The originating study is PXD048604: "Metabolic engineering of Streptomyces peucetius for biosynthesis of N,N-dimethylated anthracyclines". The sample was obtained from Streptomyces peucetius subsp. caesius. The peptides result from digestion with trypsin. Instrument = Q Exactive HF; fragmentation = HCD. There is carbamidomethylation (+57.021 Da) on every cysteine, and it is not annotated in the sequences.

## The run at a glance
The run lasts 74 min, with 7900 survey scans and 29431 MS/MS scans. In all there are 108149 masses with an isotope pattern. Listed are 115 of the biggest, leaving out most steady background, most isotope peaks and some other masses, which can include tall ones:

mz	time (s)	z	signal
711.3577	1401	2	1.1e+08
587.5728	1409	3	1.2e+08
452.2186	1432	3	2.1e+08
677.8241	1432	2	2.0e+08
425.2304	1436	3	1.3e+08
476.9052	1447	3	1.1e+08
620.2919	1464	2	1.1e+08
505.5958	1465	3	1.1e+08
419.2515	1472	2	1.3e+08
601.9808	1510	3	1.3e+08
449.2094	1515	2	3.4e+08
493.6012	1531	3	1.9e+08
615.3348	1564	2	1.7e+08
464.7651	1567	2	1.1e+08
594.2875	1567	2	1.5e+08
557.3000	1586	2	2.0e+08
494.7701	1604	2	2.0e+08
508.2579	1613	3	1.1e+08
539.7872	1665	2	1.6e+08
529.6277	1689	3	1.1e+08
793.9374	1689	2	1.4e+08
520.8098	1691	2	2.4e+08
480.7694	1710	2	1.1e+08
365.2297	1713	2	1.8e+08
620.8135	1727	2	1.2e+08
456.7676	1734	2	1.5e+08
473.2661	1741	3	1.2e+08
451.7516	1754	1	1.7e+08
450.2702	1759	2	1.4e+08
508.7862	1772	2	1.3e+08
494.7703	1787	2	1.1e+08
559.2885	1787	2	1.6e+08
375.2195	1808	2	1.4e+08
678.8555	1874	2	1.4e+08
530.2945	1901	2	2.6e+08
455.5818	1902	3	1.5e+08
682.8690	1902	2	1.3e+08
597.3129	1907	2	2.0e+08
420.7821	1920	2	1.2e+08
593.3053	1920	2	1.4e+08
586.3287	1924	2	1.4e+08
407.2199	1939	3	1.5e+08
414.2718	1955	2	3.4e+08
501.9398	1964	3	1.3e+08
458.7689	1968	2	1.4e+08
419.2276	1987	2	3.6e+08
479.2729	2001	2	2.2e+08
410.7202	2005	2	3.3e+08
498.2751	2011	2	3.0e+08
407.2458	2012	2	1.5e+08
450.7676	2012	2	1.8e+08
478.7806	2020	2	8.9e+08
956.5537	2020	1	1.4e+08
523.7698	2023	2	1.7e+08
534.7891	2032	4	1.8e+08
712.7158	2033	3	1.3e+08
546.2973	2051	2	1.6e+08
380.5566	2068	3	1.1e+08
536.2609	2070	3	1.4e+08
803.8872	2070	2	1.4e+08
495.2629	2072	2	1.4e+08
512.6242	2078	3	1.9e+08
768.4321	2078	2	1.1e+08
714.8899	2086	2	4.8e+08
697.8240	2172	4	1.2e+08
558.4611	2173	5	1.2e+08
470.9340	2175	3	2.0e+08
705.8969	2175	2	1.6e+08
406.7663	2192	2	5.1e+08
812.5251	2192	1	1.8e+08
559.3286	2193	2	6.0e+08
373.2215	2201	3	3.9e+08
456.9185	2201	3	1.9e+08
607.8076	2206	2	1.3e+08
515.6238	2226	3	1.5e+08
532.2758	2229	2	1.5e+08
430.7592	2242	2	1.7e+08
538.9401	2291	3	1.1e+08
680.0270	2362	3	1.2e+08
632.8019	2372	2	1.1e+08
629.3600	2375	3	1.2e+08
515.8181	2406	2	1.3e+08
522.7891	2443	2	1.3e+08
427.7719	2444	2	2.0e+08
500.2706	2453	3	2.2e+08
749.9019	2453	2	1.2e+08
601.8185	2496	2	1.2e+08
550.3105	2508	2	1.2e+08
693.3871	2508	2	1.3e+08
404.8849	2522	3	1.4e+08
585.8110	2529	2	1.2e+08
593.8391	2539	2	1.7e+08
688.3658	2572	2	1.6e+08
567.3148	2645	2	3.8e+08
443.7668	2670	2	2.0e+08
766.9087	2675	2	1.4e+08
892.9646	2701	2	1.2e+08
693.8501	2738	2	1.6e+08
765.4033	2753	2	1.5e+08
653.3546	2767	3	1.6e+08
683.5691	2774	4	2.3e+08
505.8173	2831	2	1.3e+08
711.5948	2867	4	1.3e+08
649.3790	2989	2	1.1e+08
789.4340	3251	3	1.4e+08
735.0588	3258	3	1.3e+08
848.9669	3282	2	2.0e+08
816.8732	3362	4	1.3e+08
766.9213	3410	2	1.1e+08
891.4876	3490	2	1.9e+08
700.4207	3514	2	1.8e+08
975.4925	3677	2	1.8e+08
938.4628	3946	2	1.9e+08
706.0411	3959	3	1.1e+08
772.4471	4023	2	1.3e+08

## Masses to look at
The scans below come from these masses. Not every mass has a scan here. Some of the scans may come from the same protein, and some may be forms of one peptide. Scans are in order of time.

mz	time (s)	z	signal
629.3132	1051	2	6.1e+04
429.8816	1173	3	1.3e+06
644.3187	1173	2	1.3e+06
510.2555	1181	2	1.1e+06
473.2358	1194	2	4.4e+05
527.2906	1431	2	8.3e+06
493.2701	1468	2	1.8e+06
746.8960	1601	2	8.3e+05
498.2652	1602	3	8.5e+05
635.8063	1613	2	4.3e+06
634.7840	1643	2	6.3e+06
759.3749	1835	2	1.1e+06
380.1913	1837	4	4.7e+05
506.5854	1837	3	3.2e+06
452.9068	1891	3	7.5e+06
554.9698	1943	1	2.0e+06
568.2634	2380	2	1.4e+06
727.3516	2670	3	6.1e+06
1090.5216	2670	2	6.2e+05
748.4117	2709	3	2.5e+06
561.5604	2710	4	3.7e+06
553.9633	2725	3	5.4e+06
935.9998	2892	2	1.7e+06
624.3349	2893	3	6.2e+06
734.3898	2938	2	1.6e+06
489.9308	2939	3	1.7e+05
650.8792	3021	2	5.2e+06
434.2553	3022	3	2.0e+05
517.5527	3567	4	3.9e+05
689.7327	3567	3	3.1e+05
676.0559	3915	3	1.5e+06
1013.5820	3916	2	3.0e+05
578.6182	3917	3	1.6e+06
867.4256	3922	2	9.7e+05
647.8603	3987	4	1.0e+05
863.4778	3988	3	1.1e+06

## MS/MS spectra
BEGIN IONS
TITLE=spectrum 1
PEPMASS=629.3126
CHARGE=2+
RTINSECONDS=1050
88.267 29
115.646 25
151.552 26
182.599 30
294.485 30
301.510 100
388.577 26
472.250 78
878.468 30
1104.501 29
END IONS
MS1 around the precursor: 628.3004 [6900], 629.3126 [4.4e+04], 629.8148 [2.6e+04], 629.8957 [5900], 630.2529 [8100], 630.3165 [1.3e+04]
Peak assignments: y4 = 472.250
Best match: ASQEVRDPAER
Reliability: low, 60%
Other candidates: something unlisted (low, 40%)

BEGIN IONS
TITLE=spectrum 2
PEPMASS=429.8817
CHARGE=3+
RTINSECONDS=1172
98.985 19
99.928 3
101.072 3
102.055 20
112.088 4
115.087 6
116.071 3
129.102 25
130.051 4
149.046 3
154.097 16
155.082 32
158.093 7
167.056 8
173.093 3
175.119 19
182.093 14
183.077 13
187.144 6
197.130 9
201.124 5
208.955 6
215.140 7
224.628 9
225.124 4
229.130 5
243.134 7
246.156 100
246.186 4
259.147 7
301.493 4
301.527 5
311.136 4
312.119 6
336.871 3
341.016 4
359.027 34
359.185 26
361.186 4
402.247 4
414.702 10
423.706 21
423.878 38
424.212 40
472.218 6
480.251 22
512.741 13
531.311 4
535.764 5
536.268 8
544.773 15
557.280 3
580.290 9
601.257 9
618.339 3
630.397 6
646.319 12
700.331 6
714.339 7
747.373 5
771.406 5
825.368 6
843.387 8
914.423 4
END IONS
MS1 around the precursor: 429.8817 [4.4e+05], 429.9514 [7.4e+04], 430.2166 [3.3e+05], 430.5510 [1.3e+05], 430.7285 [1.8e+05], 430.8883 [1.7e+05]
Peak assignments: a1 = 101.072 | immonium E = 102.055 | immonium R-NH3 = 112.088 | y1-NH3 = 158.093 | y1 = 175.119 | b2-H2O = 182.093 | b2-NH3 = 183.077 | int EL-CO = 215.140 | int EL-H2O = 225.124 | y2-NH3 = 229.130 | int EL = 243.134 | y2 = 246.156 | y4++ = 259.147 | b3-H2O = 311.136 | b3-NH3 = 312.119 | y6++ = 359.185 | y3 = 361.186 | y7-H2O++ = 414.702 | y7++ = 423.706 | prec-H2O+++ = 423.878 | prec-NH3+++ = 424.212 | int AERD = 472.218 | y8++ = 480.251 | b9-H2O++ = 512.741 | y9-H2O++ = 535.764 | y9++ = 544.773 | y10++ = 580.290 | y5 = 646.319 | y6-NH3 = 700.331
Best match: QAELEAERDAR
Reliability: high, 99%
Protein: Phenylalanine--tRNA ligase alpha subunit (pheS, A0ABY6I2P5)

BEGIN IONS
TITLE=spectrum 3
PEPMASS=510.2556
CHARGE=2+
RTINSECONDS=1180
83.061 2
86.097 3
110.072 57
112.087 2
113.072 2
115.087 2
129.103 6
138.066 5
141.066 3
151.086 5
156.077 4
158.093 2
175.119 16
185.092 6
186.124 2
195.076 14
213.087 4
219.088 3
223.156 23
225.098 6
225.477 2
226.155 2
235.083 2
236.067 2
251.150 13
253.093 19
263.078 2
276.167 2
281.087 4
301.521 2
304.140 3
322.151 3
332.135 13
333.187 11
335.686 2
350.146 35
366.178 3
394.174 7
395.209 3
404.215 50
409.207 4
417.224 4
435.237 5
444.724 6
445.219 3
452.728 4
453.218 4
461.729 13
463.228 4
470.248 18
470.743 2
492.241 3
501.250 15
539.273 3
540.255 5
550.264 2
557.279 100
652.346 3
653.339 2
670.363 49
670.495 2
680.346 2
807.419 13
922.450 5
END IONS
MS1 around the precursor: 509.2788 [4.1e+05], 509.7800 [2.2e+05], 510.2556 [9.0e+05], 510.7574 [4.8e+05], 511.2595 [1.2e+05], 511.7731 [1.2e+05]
Peak assignments: immonium L/I = 86.097 | immonium H = 110.072 | immonium R-NH3 = 112.087 | y1-NH3 = 158.093 | y1 = 175.119 | a2 = 185.092 | b2-H2O = 195.076 | b2 = 213.087 | int HI-CO = 223.156 | int SH = 225.098 | int HI = 251.150 | int DH = 253.093 | y2 = 276.167 | a3 = 322.151 | b3-H2O = 332.135 | y3 = 333.187 | y6++ = 335.686 | b3 = 350.146 | int DHI = 366.178 | y7-H2O++ = 395.209 | y7++ = 404.215 | a4 = 435.237 | b4-H2O = 445.219 | y8-H2O++ = 452.728 | y4-NH3 = 453.218 | y8++ = 461.729 | b4 = 463.228 | y4 = 470.248 | prec-H2O++ = 501.250 | y5-H2O = 539.273 | y5-NH3 = 540.255 | b5 = 550.264 | y5 = 557.279 | y6-NH3 = 653.339 | y6 = 670.363 | y7 = 807.419 | y8 = 922.450
Best match: PDHISHGTR
Reliability: high, 99%

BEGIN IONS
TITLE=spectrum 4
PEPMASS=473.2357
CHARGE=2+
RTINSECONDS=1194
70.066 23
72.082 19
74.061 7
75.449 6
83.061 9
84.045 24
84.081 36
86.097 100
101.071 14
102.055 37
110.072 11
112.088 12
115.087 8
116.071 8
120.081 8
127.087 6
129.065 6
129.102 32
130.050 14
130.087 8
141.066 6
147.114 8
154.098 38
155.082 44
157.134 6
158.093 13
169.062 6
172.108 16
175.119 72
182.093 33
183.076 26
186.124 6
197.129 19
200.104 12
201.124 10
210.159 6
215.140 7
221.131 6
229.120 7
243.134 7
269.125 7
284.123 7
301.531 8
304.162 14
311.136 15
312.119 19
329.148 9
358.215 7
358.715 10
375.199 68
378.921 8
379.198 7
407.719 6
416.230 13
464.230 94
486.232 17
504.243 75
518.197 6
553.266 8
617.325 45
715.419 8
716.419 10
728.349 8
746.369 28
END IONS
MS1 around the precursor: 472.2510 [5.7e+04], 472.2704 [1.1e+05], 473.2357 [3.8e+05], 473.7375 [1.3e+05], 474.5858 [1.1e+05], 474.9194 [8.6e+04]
Peak assignments: immonium E-H2O = 84.045 | immonium L/I = 86.097 | a1 = 101.071 | immonium E = 102.055 | immonium R-NH3 = 112.088 | y1-NH3 = 158.093 | a2 = 172.108 | y1 = 175.119 | b2-H2O = 182.093 | b2-NH3 = 183.076 | b2 = 200.104 | int EL-CO = 215.140 | int EL = 243.134 | y2 = 304.162 | b3-H2O = 311.136 | b3-NH3 = 312.119 | b3 = 329.148 | y3 = 375.199 | prec-H2O++ = 464.230 | y4-H2O = 486.232 | y4 = 504.243 | b5-H2O = 553.266 | y5 = 617.325 | y6 = 746.369
Best match: QAELEAER
Reliability: high, 99%
Protein: Phenylalanine--tRNA ligase alpha subunit (pheS, A0ABY6I2P5)

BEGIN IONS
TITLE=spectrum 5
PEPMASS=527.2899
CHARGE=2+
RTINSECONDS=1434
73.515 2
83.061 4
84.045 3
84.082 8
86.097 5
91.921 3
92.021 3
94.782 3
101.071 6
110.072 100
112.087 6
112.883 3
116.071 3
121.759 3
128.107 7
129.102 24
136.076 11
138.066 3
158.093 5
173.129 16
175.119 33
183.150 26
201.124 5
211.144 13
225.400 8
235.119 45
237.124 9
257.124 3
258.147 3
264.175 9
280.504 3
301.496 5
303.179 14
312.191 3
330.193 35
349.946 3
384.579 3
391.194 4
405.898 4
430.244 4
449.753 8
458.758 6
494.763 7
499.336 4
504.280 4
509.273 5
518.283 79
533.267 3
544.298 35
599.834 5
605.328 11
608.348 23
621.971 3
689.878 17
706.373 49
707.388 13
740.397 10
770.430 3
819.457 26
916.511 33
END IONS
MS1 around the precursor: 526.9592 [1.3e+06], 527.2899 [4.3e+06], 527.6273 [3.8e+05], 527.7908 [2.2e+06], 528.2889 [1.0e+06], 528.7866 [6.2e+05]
Peak assignments: immonium E-H2O = 84.045 | immonium L/I = 86.097 | immonium H = 110.072 | immonium R-NH3 = 112.087 | y1-NH3 = 158.093 | int LS-CO = 173.129 | y1 = 175.119 | int PL-CO = 183.150 | int LS = 201.124 | int PL = 211.144 | b2 = 235.119 | int PLT = 312.191 | b3-H2O = 330.193 | y3 = 391.194 | y8-H2O++ = 449.753 | y8++ = 458.758 | y4 = 504.280 | prec-H2O++ = 518.283 | y5 = 605.328 | y6 = 706.373 | y7 = 819.457 | y8 = 916.511
Best match: HPLTTLSER
Reliability: high, 99%
Protein: Phenylalanine--tRNA ligase alpha subunit (pheS, A0ABY6I2P5)

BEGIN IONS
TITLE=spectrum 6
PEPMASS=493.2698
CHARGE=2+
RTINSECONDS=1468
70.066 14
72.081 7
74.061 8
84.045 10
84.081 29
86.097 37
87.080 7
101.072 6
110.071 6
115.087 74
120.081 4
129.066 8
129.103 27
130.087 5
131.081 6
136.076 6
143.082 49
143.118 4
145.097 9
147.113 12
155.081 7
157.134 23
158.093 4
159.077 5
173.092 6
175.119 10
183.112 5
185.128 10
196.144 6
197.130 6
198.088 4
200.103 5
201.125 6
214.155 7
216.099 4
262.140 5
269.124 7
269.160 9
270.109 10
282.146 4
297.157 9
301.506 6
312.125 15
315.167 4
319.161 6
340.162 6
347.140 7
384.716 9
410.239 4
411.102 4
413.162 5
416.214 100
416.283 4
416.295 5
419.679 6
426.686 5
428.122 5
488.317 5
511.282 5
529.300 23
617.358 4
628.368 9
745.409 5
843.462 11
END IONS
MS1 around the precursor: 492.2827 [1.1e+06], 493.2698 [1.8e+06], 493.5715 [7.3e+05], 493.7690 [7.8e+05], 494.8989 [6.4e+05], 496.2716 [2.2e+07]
Peak assignments: immonium P = 70.066 | immonium V = 72.081 | immonium T = 74.061 | immonium K-NH3 = 84.081 | immonium L/I = 86.097 | int AG-CO = 101.072 | a2 = 115.087 | int AG = 129.066 | y1-H2O = 129.103 | y1-NH3 = 130.087 | int GT-CO = 131.081 | b2 = 143.082 | y1 = 147.113 | int PG = 155.081 | int GT = 159.077 | int TV-H2O = 183.112 | int GGT-H2O = 198.088 | b3 = 200.103 | int TV = 201.125 | int GGT = 216.099 | y2 = 262.140 | int PGD = 270.109 | int GGTV = 315.167 | y3 = 319.161 | b5-H2O = 340.162 | y8-H2O++ = 384.716 | y4 = 416.214 | y5-H2O = 511.282 | y5 = 529.300 | y6 = 628.368 | y9 = 843.462
Best match: AAGGTVLPGDK
Reliability: high, 99%

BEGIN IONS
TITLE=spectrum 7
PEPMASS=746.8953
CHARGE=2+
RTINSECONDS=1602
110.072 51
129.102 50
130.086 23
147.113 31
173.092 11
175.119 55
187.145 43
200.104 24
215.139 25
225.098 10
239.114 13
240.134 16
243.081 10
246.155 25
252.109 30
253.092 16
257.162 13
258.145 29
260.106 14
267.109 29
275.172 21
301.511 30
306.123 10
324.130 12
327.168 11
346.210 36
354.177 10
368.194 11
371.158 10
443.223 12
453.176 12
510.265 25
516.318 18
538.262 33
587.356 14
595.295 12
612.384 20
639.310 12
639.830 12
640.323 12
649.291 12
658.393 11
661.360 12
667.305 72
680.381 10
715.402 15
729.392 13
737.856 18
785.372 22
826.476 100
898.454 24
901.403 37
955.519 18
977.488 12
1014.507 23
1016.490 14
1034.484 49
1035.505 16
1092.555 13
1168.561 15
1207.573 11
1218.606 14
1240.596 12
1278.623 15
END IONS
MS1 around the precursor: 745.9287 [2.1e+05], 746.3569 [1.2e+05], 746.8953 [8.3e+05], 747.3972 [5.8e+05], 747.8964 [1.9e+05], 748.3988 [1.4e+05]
Peak assignments: immonium H = 110.072 | y1-H2O = 129.102 | y1-NH3 = 130.086 | y1 = 147.113 | a2 = 187.145 | int AQ = 200.104 | b2 = 215.139 | int DH-CO = 225.098 | int HE-CO = 239.114 | int PAA = 240.134 | int DH = 253.092 | y2-H2O = 257.162 | y2-NH3 = 258.145 | int HE = 267.109 | y2 = 275.172 | int ADH = 324.130 | y3 = 346.210 | int PAAAG = 368.194 | int ADHE = 453.176 | a5 = 510.265 | y5 = 516.318 | b5 = 538.262 | y6 = 587.356 | y12-H2O++ = 595.295 | a6 = 639.310 | y13++ = 639.830 | b6-H2O = 649.291 | y7 = 658.393 | b6 = 667.305 | y9 = 826.476 | y10 = 955.519 | b10 = 977.488 | b11-H2O = 1016.490 | b11 = 1034.484 | b13 = 1218.606 | y13 = 1278.623
Best match: TLADHEPAAAGIAQK
Reliability: high, 99%

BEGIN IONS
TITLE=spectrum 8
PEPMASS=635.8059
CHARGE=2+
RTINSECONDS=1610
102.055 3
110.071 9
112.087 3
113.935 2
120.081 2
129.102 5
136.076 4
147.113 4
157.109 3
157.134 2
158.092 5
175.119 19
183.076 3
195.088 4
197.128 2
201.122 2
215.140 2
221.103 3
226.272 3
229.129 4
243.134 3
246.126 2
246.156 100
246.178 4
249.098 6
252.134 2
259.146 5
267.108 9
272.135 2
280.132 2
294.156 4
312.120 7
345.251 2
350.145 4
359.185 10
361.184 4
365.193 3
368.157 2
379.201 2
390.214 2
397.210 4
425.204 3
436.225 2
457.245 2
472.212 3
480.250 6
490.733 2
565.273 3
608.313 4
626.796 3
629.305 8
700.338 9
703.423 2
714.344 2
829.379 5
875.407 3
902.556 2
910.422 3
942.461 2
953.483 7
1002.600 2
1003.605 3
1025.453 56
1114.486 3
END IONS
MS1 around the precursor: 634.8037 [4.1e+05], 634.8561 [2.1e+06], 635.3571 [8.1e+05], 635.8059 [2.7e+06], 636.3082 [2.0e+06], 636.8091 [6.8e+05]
Relative to scan 2, the neutral mass is about 17.03 Da lighter. Recurring here: scan 2's y1, y2, y3, y6++ and y8++.
Peak assignments: immonium E = 102.055 | immonium R-NH3 = 112.087 | y1-H2O = 157.109 | y1-NH3 = 158.092 | y1 = 175.119 | b2 = 183.076 | int EL-CO = 215.140 | y2-NH3 = 229.129 | int EL = 243.134 | y2 = 246.156 | int RD = 272.135 | b3 = 312.120 | y6++ = 359.185 | y3 = 361.184 | a4 = 397.210 | b4 = 425.204 | int AERD = 472.212 | y8++ = 480.250 | prec-H2O++ = 626.796 | y5-NH3 = 629.305 | y6-NH3 = 700.338 | y7-NH3 = 829.379 | b8 = 910.422 | y8-NH3 = 942.461 | b9 = 1025.453
Best match: (-17.03)-QAELEAERDAR
Reliability: high, 99%
Protein: Phenylalanine--tRNA ligase alpha subunit (pheS, A0ABY6I2P5)

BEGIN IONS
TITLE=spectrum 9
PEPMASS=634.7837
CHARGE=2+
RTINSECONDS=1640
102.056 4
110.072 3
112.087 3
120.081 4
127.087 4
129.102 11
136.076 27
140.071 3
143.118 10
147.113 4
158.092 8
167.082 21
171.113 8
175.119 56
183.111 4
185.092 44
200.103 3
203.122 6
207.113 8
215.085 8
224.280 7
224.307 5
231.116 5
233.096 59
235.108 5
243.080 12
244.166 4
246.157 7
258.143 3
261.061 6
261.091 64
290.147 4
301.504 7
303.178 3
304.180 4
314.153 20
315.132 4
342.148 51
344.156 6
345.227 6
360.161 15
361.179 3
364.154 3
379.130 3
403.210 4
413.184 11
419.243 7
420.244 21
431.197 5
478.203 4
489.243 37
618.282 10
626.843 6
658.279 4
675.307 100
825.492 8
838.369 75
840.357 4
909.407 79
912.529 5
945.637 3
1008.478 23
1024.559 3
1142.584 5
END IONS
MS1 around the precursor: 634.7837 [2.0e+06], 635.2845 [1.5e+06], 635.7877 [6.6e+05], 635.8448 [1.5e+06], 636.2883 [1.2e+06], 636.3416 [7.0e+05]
Peak assignments: a1 = 102.056 | immonium R-NH3 = 112.087 | immonium Y = 136.076 | int VA-CO = 143.118 | y1-NH3 = 158.092 | int VA = 171.113 | y1 = 175.119 | int GAA = 200.103 | int MV-CO = 203.122 | int AY-CO = 207.113 | int MV = 231.116 | a2 = 233.096 | int AY = 235.108 | b2-H2O = 243.080 | b2 = 261.091 | y2 = 290.147 | int GEGA = 315.132 | b3-H2O = 342.148 | y3-NH3 = 344.156 | b3 = 360.161 | b4-H2O = 413.184 | b4 = 431.197 | y5 = 489.243 | y6 = 618.282 | y7-NH3 = 658.279 | y7 = 675.307 | y8 = 838.369 | y9 = 909.407 | y10 = 1008.478
Best match: EMVAYGEGAADR
Reliability: high, 99%

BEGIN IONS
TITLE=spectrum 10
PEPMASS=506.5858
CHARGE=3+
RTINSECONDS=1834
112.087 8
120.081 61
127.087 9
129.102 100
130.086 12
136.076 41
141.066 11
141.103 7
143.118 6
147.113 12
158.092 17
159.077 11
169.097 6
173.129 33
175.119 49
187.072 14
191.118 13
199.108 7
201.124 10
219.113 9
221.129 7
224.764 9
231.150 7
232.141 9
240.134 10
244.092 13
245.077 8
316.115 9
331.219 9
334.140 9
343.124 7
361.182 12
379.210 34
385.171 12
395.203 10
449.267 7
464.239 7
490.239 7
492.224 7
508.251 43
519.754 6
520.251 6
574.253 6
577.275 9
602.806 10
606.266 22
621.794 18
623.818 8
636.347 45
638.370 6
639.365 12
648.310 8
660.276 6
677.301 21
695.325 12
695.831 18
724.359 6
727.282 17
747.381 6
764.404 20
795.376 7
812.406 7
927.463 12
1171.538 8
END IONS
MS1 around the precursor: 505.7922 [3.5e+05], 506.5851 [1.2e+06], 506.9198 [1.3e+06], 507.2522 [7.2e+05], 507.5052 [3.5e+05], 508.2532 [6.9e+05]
Peak assignments: immonium R-NH3 = 112.087 | immonium F = 120.081 | immonium Y = 136.076 | y1-NH3 = 158.092 | int AD-CO = 159.077 | y1 = 175.119 | int AD = 187.072 | int FA-CO = 191.118 | int FA = 219.113 | y2 = 232.141 | int DE = 245.077 | int ADE = 316.115 | int FAD = 334.140 | y3 = 379.210 | y7++ = 464.239 | y4-H2O = 490.239 | y4 = 508.251 | y8-H2O++ = 519.754 | y8-NH3++ = 520.251 | b5-NH3 = 574.253 | y10++ = 621.794 | y5 = 636.347 | y11++ = 695.325 | y11++ M+1 = 695.831 | y6-NH3 = 747.381 | y6 = 764.404 | y7 = 927.463 | y9 = 1171.538
Best match: KFADEYQKEFGR
Reliability: high, 99%

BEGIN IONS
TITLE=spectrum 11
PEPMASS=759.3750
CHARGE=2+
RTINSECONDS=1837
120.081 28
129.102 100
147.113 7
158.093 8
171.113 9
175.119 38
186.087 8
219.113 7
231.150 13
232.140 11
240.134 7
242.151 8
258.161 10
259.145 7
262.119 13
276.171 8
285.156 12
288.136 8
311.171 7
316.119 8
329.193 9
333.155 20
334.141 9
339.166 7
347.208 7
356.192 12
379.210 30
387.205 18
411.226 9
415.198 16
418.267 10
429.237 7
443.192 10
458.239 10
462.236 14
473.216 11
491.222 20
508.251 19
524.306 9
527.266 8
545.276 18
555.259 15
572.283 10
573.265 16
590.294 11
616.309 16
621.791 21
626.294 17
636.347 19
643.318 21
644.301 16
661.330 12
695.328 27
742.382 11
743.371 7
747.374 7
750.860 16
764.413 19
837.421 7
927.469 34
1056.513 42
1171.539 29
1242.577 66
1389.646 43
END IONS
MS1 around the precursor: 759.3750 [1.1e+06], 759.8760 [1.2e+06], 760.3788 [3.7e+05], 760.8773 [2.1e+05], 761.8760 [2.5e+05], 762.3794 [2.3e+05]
Same neutral mass as scan 10, in a different charge state and at about the same time. The peaks in common include scan 10's y3, y4, y5, y6, y7, y9, y10++ and y11++.
Peak assignments: immonium F = 120.081 | y1-NH3 = 158.093 | y1 = 175.119 | int FA = 219.113 | y2 = 232.140 | b2-H2O = 258.161 | b2-NH3 = 259.145 | b2 = 276.171 | int FAD = 334.141 | b3 = 347.208 | y3 = 379.210 | b4 = 462.236 | y4-NH3 = 491.222 | y4 = 508.251 | b5-H2O = 573.265 | y10++ = 621.791 | y5 = 636.347 | y11++ = 695.328 | y6-NH3 = 747.374 | prec-NH3++ = 750.860 | y6 = 764.413 | y7 = 927.469 | y8 = 1056.513 | y9 = 1171.539 | y10 = 1242.577 | y11 = 1389.646
Best match: KFADEYQKEFGR
Reliability: high, 99%

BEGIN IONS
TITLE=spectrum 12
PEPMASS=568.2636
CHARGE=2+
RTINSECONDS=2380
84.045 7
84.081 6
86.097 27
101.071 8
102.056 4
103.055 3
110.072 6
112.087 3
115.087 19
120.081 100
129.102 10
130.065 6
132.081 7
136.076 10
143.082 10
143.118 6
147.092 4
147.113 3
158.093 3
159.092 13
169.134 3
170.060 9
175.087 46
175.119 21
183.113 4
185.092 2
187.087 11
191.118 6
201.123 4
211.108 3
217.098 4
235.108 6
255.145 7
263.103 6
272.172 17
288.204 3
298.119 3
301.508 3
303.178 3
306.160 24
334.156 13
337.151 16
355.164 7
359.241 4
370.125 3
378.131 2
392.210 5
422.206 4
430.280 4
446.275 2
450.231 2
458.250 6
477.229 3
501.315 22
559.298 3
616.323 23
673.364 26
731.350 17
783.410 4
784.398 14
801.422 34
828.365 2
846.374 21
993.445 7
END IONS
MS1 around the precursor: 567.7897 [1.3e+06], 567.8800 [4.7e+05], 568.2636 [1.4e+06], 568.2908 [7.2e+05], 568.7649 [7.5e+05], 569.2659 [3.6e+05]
Peak assignments: immonium R-NH3 = 112.087 | a2 = 115.087 | immonium F = 120.081 | b2 = 143.082 | y1-NH3 = 158.093 | immonium W = 159.092 | y1 = 175.119 | y2-NH3 = 255.145 | y2 = 272.172 | int FDD = 378.131 | y3 = 458.250 | y4 = 559.298 | y5 = 616.323 | y6 = 731.350 | y7-H2O = 828.365 | y7 = 846.374 | y8 = 993.445
Best match: AAFDDGTWPR
Reliability: high, 99%
Further peaks fit a co-eluting peptide: FWQGDAAALR (2+), giving y2 = 288.204 | b2 = 334.156 | y3 = 359.241 | y4 = 430.280 | y5 = 501.315 | y7 = 673.364 | y8 = 801.422

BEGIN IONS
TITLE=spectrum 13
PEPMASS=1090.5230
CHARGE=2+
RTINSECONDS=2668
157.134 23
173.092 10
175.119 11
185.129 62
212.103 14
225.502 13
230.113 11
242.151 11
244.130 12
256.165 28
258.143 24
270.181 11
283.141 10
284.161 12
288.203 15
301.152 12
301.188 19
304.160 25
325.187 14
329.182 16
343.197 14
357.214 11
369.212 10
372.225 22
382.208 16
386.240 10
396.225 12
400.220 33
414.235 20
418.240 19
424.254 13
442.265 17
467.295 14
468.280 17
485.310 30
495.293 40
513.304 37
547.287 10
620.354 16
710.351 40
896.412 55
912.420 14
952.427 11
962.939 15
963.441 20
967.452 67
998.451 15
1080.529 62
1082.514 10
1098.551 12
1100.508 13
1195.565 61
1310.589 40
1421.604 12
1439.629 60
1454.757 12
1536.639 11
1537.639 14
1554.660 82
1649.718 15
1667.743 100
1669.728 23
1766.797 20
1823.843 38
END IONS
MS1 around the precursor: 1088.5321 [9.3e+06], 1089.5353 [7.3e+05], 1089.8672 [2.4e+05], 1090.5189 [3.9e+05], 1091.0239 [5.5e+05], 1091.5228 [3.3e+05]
Peak assignments: a2 = 157.134 | int AT = 173.092 | b2 = 185.129 | int ATG-H2O = 212.103 | int ATG = 230.113 | int IAG = 242.151 | y2-H2O = 244.130 | b3 = 256.165 | int TGV = 258.143 | int GVL = 270.181 | int AATG = 301.152 | int ATGV = 329.182 | b4 = 357.214 | a5 = 386.240 | b5-H2O = 396.225 | b5 = 414.235 | y3 = 418.240 | a6 = 485.310 | b6-H2O = 495.293 | b6 = 513.304 | y4 = 547.287 | y5 = 710.351 | y7 = 896.412 | y16++ = 912.420 | y17++ = 962.939 | y17++ M+1 = 963.441 | y8 = 967.452 | y18++ = 998.451 | y9 = 1080.529 | b11-H2O = 1082.514 | b11 = 1100.508 | y10 = 1195.565 | y11 = 1310.589 | y12-H2O = 1421.604 | y12 = 1439.629 | y13-H2O = 1536.639 | y13-NH3 = 1537.639 | y13 = 1554.660 | y14-H2O = 1649.718 | y14 = 1667.743 | y15 = 1766.797 | y16 = 1823.843
Best match: LAATGVLDEDDIAGEYERDK
Reliability: high, 99%

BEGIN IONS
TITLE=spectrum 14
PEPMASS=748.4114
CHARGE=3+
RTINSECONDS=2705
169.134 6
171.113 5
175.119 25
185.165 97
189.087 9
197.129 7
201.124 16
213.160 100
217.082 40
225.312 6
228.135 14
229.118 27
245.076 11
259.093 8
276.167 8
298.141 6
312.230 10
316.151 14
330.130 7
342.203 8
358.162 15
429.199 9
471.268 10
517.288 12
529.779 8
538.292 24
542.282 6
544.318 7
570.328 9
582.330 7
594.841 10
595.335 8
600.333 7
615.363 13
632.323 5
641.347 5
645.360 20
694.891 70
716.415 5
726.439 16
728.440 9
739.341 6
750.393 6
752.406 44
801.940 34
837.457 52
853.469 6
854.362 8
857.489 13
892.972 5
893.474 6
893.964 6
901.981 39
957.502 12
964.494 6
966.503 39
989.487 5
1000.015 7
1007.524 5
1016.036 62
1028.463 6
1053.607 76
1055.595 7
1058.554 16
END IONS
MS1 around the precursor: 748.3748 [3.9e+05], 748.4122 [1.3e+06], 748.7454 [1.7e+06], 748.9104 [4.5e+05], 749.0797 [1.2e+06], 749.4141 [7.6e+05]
Peak assignments: int VP-CO = 169.134 | int AV = 171.113 | y1 = 175.119 | a2 = 185.165 | int VP = 197.129 | int VT = 201.124 | b2 = 213.160 | int VE = 229.118 | int EE = 259.093 | b3 = 312.230 | int EEA = 330.130 | int LVE = 342.203 | int VEE = 358.162 | int VEEA = 429.199 | y5 = 471.268 | y10-NH3++ = 529.779 | y10++ = 538.292 | b6 = 641.347 | y12++ = 645.360 | y13++ = 694.891 | y7 = 726.439 | b14-H2O++ = 750.393 | y14++ = 752.406 | y15++ = 801.940 | y17-H2O++ = 892.972 | y17-NH3++ = 893.474 | y17++ = 901.981 | y18-H2O++ = 957.502 | y18++ = 966.503 | y19-NH3++ = 1007.524 | y19++ = 1016.036 | y10-NH3 = 1058.554
Best match: VLVEEAVDVTLPHDRVPAGAR
Reliability: high, 99%
Protein: Phenylalanine--tRNA ligase alpha subunit (pheS, A0ABY6I2P5)
Further peaks fit a co-eluting peptide: SEVQPVEIAGALQR (2+), giving b2 = 217.082 | b3 = 316.151 | y5 = 544.318 | y7 = 728.440 | y8 = 857.489 | y10 = 1053.607

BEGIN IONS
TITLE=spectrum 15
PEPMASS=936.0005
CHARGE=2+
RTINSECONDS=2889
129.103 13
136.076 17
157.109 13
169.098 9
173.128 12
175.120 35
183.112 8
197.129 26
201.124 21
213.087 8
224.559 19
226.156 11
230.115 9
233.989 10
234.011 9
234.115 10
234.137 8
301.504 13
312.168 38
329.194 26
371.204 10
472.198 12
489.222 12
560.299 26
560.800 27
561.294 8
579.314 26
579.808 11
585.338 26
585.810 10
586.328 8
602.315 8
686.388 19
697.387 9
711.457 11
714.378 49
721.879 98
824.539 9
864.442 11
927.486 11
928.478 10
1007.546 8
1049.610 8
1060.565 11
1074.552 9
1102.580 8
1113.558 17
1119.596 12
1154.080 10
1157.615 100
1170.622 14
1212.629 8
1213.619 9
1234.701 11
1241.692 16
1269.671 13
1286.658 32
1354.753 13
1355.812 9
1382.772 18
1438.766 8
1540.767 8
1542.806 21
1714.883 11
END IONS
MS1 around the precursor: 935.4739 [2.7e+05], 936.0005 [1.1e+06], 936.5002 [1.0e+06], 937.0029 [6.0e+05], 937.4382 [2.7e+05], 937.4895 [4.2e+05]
Peak assignments: immonium Y = 136.076 | y1-H2O = 157.109 | a2 = 173.128 | y1 = 175.120 | b2-H2O = 183.112 | int PV = 197.129 | b2 = 201.124 | y3-NH3 = 312.168 | y3 = 329.194 | y4-NH3 = 472.198 | y4 = 489.222 | y10++ = 579.314 | b5 = 585.338 | b10++ = 585.810 | y5 = 602.315 | a6 = 686.388 | b6 = 714.378 | y12++ = 721.879 | y7 = 864.442 | prec-NH3++ = 927.486 | b9 = 1007.546 | y9 = 1060.565 | y10 = 1157.615 | b10 = 1170.622 | y11 = 1286.658 | b12 = 1382.772 | y13-NH3 = 1540.767 | b13 = 1542.806
Best match: SLIDREPPVYVICPGR
Reliability: high, 99%
Protein: Phenylalanine--tRNA ligase alpha subunit (pheS, A0ABY6I2P5)

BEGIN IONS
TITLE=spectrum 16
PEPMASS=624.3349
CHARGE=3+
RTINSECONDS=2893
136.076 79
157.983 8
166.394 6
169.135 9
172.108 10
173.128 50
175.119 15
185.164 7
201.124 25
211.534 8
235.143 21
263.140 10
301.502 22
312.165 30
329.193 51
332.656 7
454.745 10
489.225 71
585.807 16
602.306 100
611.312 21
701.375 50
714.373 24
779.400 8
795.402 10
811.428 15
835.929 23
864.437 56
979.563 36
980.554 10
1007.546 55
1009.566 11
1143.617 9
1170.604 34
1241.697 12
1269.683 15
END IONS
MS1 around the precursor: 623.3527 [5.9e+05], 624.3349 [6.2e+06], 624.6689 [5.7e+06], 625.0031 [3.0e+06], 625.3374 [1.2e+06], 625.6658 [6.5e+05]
The same neutral mass as scan 15, in a different charge state and at about the same time. Recurring here: that scan's b9, b10, b10++, y1, y3, y4, y5 and y7.
Peak assignments: immonium Y = 136.076 | a2 = 173.128 | y1 = 175.119 | b2 = 201.124 | int VY-CO = 235.143 | int VY = 263.140 | y3-NH3 = 312.165 | y3 = 329.193 | b8++ = 454.745 | y4 = 489.225 | b10++ = 585.807 | y5 = 602.306 | y6 = 701.375 | b6 = 714.373 | y13++ = 779.400 | b7 = 811.428 | y14++ = 835.929 | y7 = 864.437 | b9 = 1007.546 | b10 = 1170.604 | b11 = 1269.683
Best match: SLIDREPPVYVICPGR
Reliability: high, 99%
Protein: Phenylalanine--tRNA ligase alpha subunit (pheS, A0ABY6I2P5)

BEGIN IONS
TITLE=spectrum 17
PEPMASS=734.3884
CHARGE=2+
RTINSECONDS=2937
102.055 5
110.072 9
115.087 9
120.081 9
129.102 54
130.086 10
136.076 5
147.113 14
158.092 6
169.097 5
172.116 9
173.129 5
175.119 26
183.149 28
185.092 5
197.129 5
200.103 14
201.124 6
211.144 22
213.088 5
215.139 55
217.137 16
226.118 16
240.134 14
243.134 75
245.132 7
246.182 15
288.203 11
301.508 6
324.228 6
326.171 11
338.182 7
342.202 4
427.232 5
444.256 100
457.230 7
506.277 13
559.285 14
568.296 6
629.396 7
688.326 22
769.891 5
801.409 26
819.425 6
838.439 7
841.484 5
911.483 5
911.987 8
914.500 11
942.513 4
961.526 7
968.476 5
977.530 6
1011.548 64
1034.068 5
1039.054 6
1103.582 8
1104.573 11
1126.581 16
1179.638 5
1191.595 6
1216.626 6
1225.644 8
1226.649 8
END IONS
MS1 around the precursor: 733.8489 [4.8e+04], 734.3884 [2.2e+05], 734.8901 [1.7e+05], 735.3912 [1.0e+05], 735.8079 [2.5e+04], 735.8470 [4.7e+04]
Peak assignments: immonium E = 102.055 | y1-NH3 = 158.092 | int PA = 169.097 | y1 = 175.119 | int PL-CO = 183.149 | int DP-CO = 185.092 | int PL = 211.144 | int DP = 213.088 | a2 = 215.139 | b2 = 243.134 | int PLI = 324.228 | int DPL = 326.171 | b3 = 342.202 | y4-NH3 = 427.232 | y4 = 444.256 | b4 = 457.230 | y9++ = 506.277 | y5 = 559.285 | int PLIED = 568.296 | y6 = 688.326 | y7 = 801.409 | y8 = 914.500 | y9 = 1011.548 | y10 = 1126.581 | y11 = 1225.644 | y11 M+1 = 1226.649
Best match: LEVDPLIEDPATR
Reliability: high, 99%

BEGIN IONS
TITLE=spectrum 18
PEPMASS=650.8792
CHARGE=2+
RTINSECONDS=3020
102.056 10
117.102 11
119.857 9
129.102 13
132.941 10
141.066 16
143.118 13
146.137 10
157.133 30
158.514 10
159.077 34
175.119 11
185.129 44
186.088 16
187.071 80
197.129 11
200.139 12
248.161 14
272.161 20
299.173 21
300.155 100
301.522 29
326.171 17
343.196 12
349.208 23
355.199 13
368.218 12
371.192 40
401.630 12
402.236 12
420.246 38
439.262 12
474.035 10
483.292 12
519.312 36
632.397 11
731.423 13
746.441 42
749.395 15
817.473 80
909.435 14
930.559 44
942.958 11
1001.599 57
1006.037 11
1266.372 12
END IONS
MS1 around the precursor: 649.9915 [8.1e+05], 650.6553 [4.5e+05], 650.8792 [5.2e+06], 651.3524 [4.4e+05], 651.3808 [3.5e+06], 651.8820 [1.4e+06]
Peak assignments: immonium E = 102.056 | y1-H2O = 129.102 | int IA-CO = 157.133 | a2 = 159.077 | int IA = 185.129 | int AN = 186.088 | b2 = 187.071 | y2 = 248.161 | a3 = 272.161 | int LAN = 299.173 | b3 = 300.155 | a4 = 343.196 | y3 = 349.208 | b4 = 371.192 | y4-H2O = 402.236 | y4 = 420.246 | y5 = 519.312 | y6 = 632.397 | y7 = 746.441 | y8 = 817.473 | y9 = 930.559 | y10 = 1001.599
Best match: GEIALANIVATTK
Reliability: high, 99%

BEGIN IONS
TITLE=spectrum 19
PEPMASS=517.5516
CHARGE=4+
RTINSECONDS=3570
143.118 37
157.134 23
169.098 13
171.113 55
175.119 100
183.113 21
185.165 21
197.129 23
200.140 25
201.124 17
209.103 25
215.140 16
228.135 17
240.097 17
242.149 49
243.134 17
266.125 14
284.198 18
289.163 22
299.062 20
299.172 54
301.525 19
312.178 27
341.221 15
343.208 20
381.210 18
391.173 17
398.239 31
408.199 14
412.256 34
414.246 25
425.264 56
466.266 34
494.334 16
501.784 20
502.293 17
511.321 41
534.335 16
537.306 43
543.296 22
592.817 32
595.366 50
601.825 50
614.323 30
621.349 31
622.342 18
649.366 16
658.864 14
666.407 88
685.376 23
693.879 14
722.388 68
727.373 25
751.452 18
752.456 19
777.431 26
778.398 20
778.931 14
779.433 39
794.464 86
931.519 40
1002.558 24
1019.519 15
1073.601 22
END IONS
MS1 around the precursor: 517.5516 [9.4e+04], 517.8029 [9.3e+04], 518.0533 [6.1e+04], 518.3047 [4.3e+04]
Peak assignments: a2 = 143.118 | b2 = 171.113 | y1 = 175.119 | int QV-CO = 200.140 | int AH = 209.103 | int LE-CO = 215.140 | int QV = 228.135 | int LQ = 242.149 | int LE = 243.134 | int HQ = 266.125 | b3 = 284.198 | int GLQ = 299.172 | y2 = 312.178 | int LQV = 341.221 | int GLQV = 398.239 | int AAHQ = 408.199 | b4 = 412.256 | y3 = 425.264 | y8++ = 466.266 | y9++ = 501.784 | b5 = 511.321 | y10++ = 537.306 | y11-H2O++ = 592.817 | y5 = 595.366 | y11++ = 601.825 | y6-NH3 = 649.366 | y6 = 666.407 | y13-NH3++ = 685.376 | y13++ = 693.879 | y14++ = 722.388 | b8 = 752.456 | y7-NH3 = 777.431 | y15++ = 778.931 | y7 = 794.464 | y8 = 931.519 | y9 = 1002.558 | y10 = 1073.601
Best match: IGLQVLGALEAAHQAGILHR
Reliability: high, 99%

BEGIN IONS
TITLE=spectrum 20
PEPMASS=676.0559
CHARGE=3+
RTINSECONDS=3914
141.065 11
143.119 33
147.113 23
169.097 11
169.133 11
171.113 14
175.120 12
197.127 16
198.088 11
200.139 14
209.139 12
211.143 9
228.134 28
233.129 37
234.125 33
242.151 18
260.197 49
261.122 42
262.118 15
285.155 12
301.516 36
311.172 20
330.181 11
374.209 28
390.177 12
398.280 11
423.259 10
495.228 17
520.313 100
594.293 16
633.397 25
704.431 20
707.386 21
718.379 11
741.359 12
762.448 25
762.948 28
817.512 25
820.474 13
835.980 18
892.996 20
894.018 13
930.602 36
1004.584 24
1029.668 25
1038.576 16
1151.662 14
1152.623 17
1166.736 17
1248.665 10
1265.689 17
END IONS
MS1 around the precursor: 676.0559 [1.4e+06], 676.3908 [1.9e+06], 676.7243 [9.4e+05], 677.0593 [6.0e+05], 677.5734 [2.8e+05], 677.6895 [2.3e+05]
Peak assignments: y1 = 147.113 | b3 = 242.151 | y2 = 260.197 | int FGG = 262.118 | int GIN = 285.155 | int LPY = 374.209 | y3 = 423.259 | y4 = 520.313 | y5 = 633.397 | y6 = 704.431 | y15++ = 762.448 | y15++ M+1 = 762.948 | y7 = 817.512 | y16++ = 835.980 | y17++ = 892.996 | y8 = 930.602 | y9 = 1029.668 | y10 = 1166.736
Best match: AGINFGGSGVHVLLALPYIK
Reliability: high, 99%

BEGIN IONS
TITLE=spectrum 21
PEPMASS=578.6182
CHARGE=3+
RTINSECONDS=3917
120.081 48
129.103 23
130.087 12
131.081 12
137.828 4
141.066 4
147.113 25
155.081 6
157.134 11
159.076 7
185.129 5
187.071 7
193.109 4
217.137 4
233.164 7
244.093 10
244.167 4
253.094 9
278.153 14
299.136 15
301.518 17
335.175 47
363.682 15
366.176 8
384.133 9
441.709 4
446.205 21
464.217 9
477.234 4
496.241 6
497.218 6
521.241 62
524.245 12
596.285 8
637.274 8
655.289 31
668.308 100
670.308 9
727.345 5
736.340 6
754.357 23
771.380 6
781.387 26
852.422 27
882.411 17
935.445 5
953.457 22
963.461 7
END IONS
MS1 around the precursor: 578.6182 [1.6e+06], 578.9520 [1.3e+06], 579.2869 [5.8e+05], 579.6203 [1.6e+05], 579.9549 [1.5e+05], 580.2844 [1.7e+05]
Peak assignments: immonium F = 120.081 | y1-H2O = 129.103 | y1-NH3 = 130.087 | a2 = 131.081 | b2-H2O = 141.066 | y1 = 147.113 | int AL-CO = 157.134 | b2 = 159.076 | int AL = 185.129 | int GE = 187.071 | int GEG = 244.093 | a3 = 244.167 | int DH = 253.094 | y2 = 278.153 | y3 = 335.175 | int LDH = 366.176 | int DHM = 384.133 | b8++ = 441.709 | y4-H2O = 446.205 | y4 = 464.217 | b9++ = 477.234 | int LDHM = 497.218 | y5 = 521.241 | b5 = 524.245 | b6-H2O = 637.274 | b6 = 655.289 | y6 = 668.308 | b7-H2O = 736.340 | b7 = 754.357 | y7 = 781.387 | y8 = 852.422 | b8 = 882.411 | b9-H2O = 935.445 | b9 = 953.457 | y9-NH3 = 963.461
Best match: GTLDHMVQALFGEGMK
Reliability: high, 99%
Protein: Phenylalanine--tRNA ligase alpha subunit (pheS, A0ABY6I2P5)

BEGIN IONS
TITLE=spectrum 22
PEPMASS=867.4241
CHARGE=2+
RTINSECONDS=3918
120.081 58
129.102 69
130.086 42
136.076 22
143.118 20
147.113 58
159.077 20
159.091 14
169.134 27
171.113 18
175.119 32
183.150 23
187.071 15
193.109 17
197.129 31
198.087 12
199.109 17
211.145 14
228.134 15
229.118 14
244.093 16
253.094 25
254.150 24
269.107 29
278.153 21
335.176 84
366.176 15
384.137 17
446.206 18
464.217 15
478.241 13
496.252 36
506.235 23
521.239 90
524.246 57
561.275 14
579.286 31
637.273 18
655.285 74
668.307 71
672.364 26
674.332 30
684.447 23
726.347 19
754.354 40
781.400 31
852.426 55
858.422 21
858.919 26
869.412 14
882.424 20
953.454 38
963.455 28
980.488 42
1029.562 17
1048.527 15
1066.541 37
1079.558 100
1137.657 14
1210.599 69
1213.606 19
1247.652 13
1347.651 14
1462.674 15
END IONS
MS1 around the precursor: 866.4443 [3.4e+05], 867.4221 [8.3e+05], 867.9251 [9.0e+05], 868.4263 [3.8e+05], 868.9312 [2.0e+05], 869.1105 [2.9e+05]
Same neutral mass as scan 21, at another charge and at about the same time. Recurring here: that scan's y1, y2, y3, y4, y5, y6, y7 and y8.
Peak assignments: immonium F = 120.081 | y1-H2O = 129.102 | y1-NH3 = 130.086 | y1 = 147.113 | b2 = 159.077 | int GE = 187.071 | int VQ = 228.134 | int LD = 229.118 | int GEG = 244.093 | int DH = 253.094 | b3-H2O = 254.150 | int HM = 269.107 | y2 = 278.153 | y3 = 335.176 | int LDH = 366.176 | int DHM = 384.137 | y4-H2O = 446.206 | y4 = 464.217 | a5 = 496.252 | b5-H2O = 506.235 | y5 = 521.239 | b5 = 524.246 | b6-H2O = 637.273 | b6 = 655.285 | y6 = 668.307 | y12++ = 674.332 | b7 = 754.354 | y7 = 781.400 | y8 = 852.426 | prec-H2O++ = 858.422 | prec-NH3++ = 858.919 | b8 = 882.424 | b9 = 953.454 | y9-NH3 = 963.455 | y9 = 980.488 | b10-H2O = 1048.527 | b10 = 1066.541 | y10 = 1079.558 | y11 = 1210.599 | b11 = 1213.606 | y12 = 1347.651 | y13 = 1462.674
Best match: GTLDHMVQALFGEGMK
Reliability: high, 99%
Protein: Phenylalanine--tRNA ligase alpha subunit (pheS, A0ABY6I2P5)

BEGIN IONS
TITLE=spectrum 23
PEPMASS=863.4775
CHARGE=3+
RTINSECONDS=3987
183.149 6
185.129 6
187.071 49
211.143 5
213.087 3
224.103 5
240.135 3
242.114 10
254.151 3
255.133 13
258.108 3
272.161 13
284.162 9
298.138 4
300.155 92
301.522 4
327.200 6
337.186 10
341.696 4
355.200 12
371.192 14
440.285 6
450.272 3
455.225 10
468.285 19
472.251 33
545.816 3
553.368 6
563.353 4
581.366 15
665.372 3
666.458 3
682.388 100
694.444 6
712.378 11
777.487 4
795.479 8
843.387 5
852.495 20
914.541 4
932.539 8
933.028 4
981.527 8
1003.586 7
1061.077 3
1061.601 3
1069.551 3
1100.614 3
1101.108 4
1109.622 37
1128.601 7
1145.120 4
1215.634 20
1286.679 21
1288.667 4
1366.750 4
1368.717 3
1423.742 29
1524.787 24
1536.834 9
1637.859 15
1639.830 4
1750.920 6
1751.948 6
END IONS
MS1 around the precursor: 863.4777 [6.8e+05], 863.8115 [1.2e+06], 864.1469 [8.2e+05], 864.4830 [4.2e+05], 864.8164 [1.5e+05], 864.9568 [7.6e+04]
Peak assignments: int IP-CO = 183.149 | int AL = 185.129 | b2 = 187.071 | int IP = 211.143 | int PGS-H2O = 224.103 | int PGS = 242.114 | a3 = 272.161 | y5-H2O++ = 284.162 | int PAE = 298.138 | b3 = 300.155 | y6++ = 341.696 | int PGSL = 355.200 | b4 = 371.192 | y4-NH3 = 455.225 | int PGSLL = 468.285 | y4 = 472.251 | int PGSLLL = 581.366 | y6-NH3 = 665.372 | y6 = 682.388 | y13++ = 712.378 | y7 = 795.479 | y8 = 852.495 | y17++ = 932.539 | y9 = 981.527 | y20++ = 1061.077 | y21-H2O++ = 1100.614 | y21-NH3++ = 1101.108 | y21++ = 1109.622 | y10 = 1128.601 | y22++ = 1145.120 | y11 = 1215.634 | y12 = 1286.679 | y13 = 1423.742 | y14 = 1524.787 | y15 = 1637.859 | y16 = 1750.920
Best match: DALAPGSLLLLTHASFEGIPLPAER
Reliability: high, 99%

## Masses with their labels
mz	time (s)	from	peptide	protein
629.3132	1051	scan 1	ASQEVRDPAER (uncertain)	-
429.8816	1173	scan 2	QAELEAERDAR	pheS
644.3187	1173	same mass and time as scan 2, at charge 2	QAELEAERDAR	pheS
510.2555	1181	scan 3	PDHISHGTR	-
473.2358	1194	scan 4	QAELEAER	pheS
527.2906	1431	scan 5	HPLTTLSER	pheS
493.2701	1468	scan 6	AAGGTVLPGDK	-
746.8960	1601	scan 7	TLADHEPAAAGIAQK	-
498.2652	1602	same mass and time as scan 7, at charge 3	TLADHEPAAAGIAQK	-
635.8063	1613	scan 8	(-17.03)-QAELEAERDAR	pheS
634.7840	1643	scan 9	EMVAYGEGAADR	-
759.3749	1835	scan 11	KFADEYQKEFGR	-
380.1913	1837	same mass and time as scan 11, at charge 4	KFADEYQKEFGR	-
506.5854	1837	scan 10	KFADEYQKEFGR	-
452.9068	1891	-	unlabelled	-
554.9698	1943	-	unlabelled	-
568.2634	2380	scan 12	AAFDDGTWPR	-
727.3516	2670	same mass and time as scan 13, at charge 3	LAATGVLDEDDIAGEYERDK	-
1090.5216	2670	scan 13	LAATGVLDEDDIAGEYERDK	-
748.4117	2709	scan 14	VLVEEAVDVTLPHDRVPAGAR	pheS
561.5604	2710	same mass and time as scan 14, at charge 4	VLVEEAVDVTLPHDRVPAGAR	pheS
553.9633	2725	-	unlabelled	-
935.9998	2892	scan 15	SLIDREPPVYVICPGR	pheS
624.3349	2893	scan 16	SLIDREPPVYVICPGR	pheS
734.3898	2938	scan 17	LEVDPLIEDPATR	-
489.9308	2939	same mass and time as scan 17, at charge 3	LEVDPLIEDPATR	-
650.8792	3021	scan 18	GEIALANIVATTK	-
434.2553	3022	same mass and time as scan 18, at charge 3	GEIALANIVATTK	-
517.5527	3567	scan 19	IGLQVLGALEAAHQAGILHR	-
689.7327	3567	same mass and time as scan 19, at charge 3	IGLQVLGALEAAHQAGILHR	-
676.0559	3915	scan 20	AGINFGGSGVHVLLALPYIK	-
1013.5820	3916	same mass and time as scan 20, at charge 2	AGINFGGSGVHVLLALPYIK	-
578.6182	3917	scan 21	GTLDHMVQALFGEGMK	pheS
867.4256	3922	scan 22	GTLDHMVQALFGEGMK	pheS
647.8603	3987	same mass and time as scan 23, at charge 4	DALAPGSLLLLTHASFEGIPLPAER	-
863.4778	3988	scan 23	DALAPGSLLLLTHASFEGIPLPAER	-

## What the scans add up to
- Scans 2, 4, 5, 8, 14, 15, 16, 21 and 22: 6 peptides of Phenylalanine--tRNA ligase alpha subunit (pheS, A0ABY6I2P5). These scans cover residues 92-132, 201-216 and 250-265 of its 373 residues.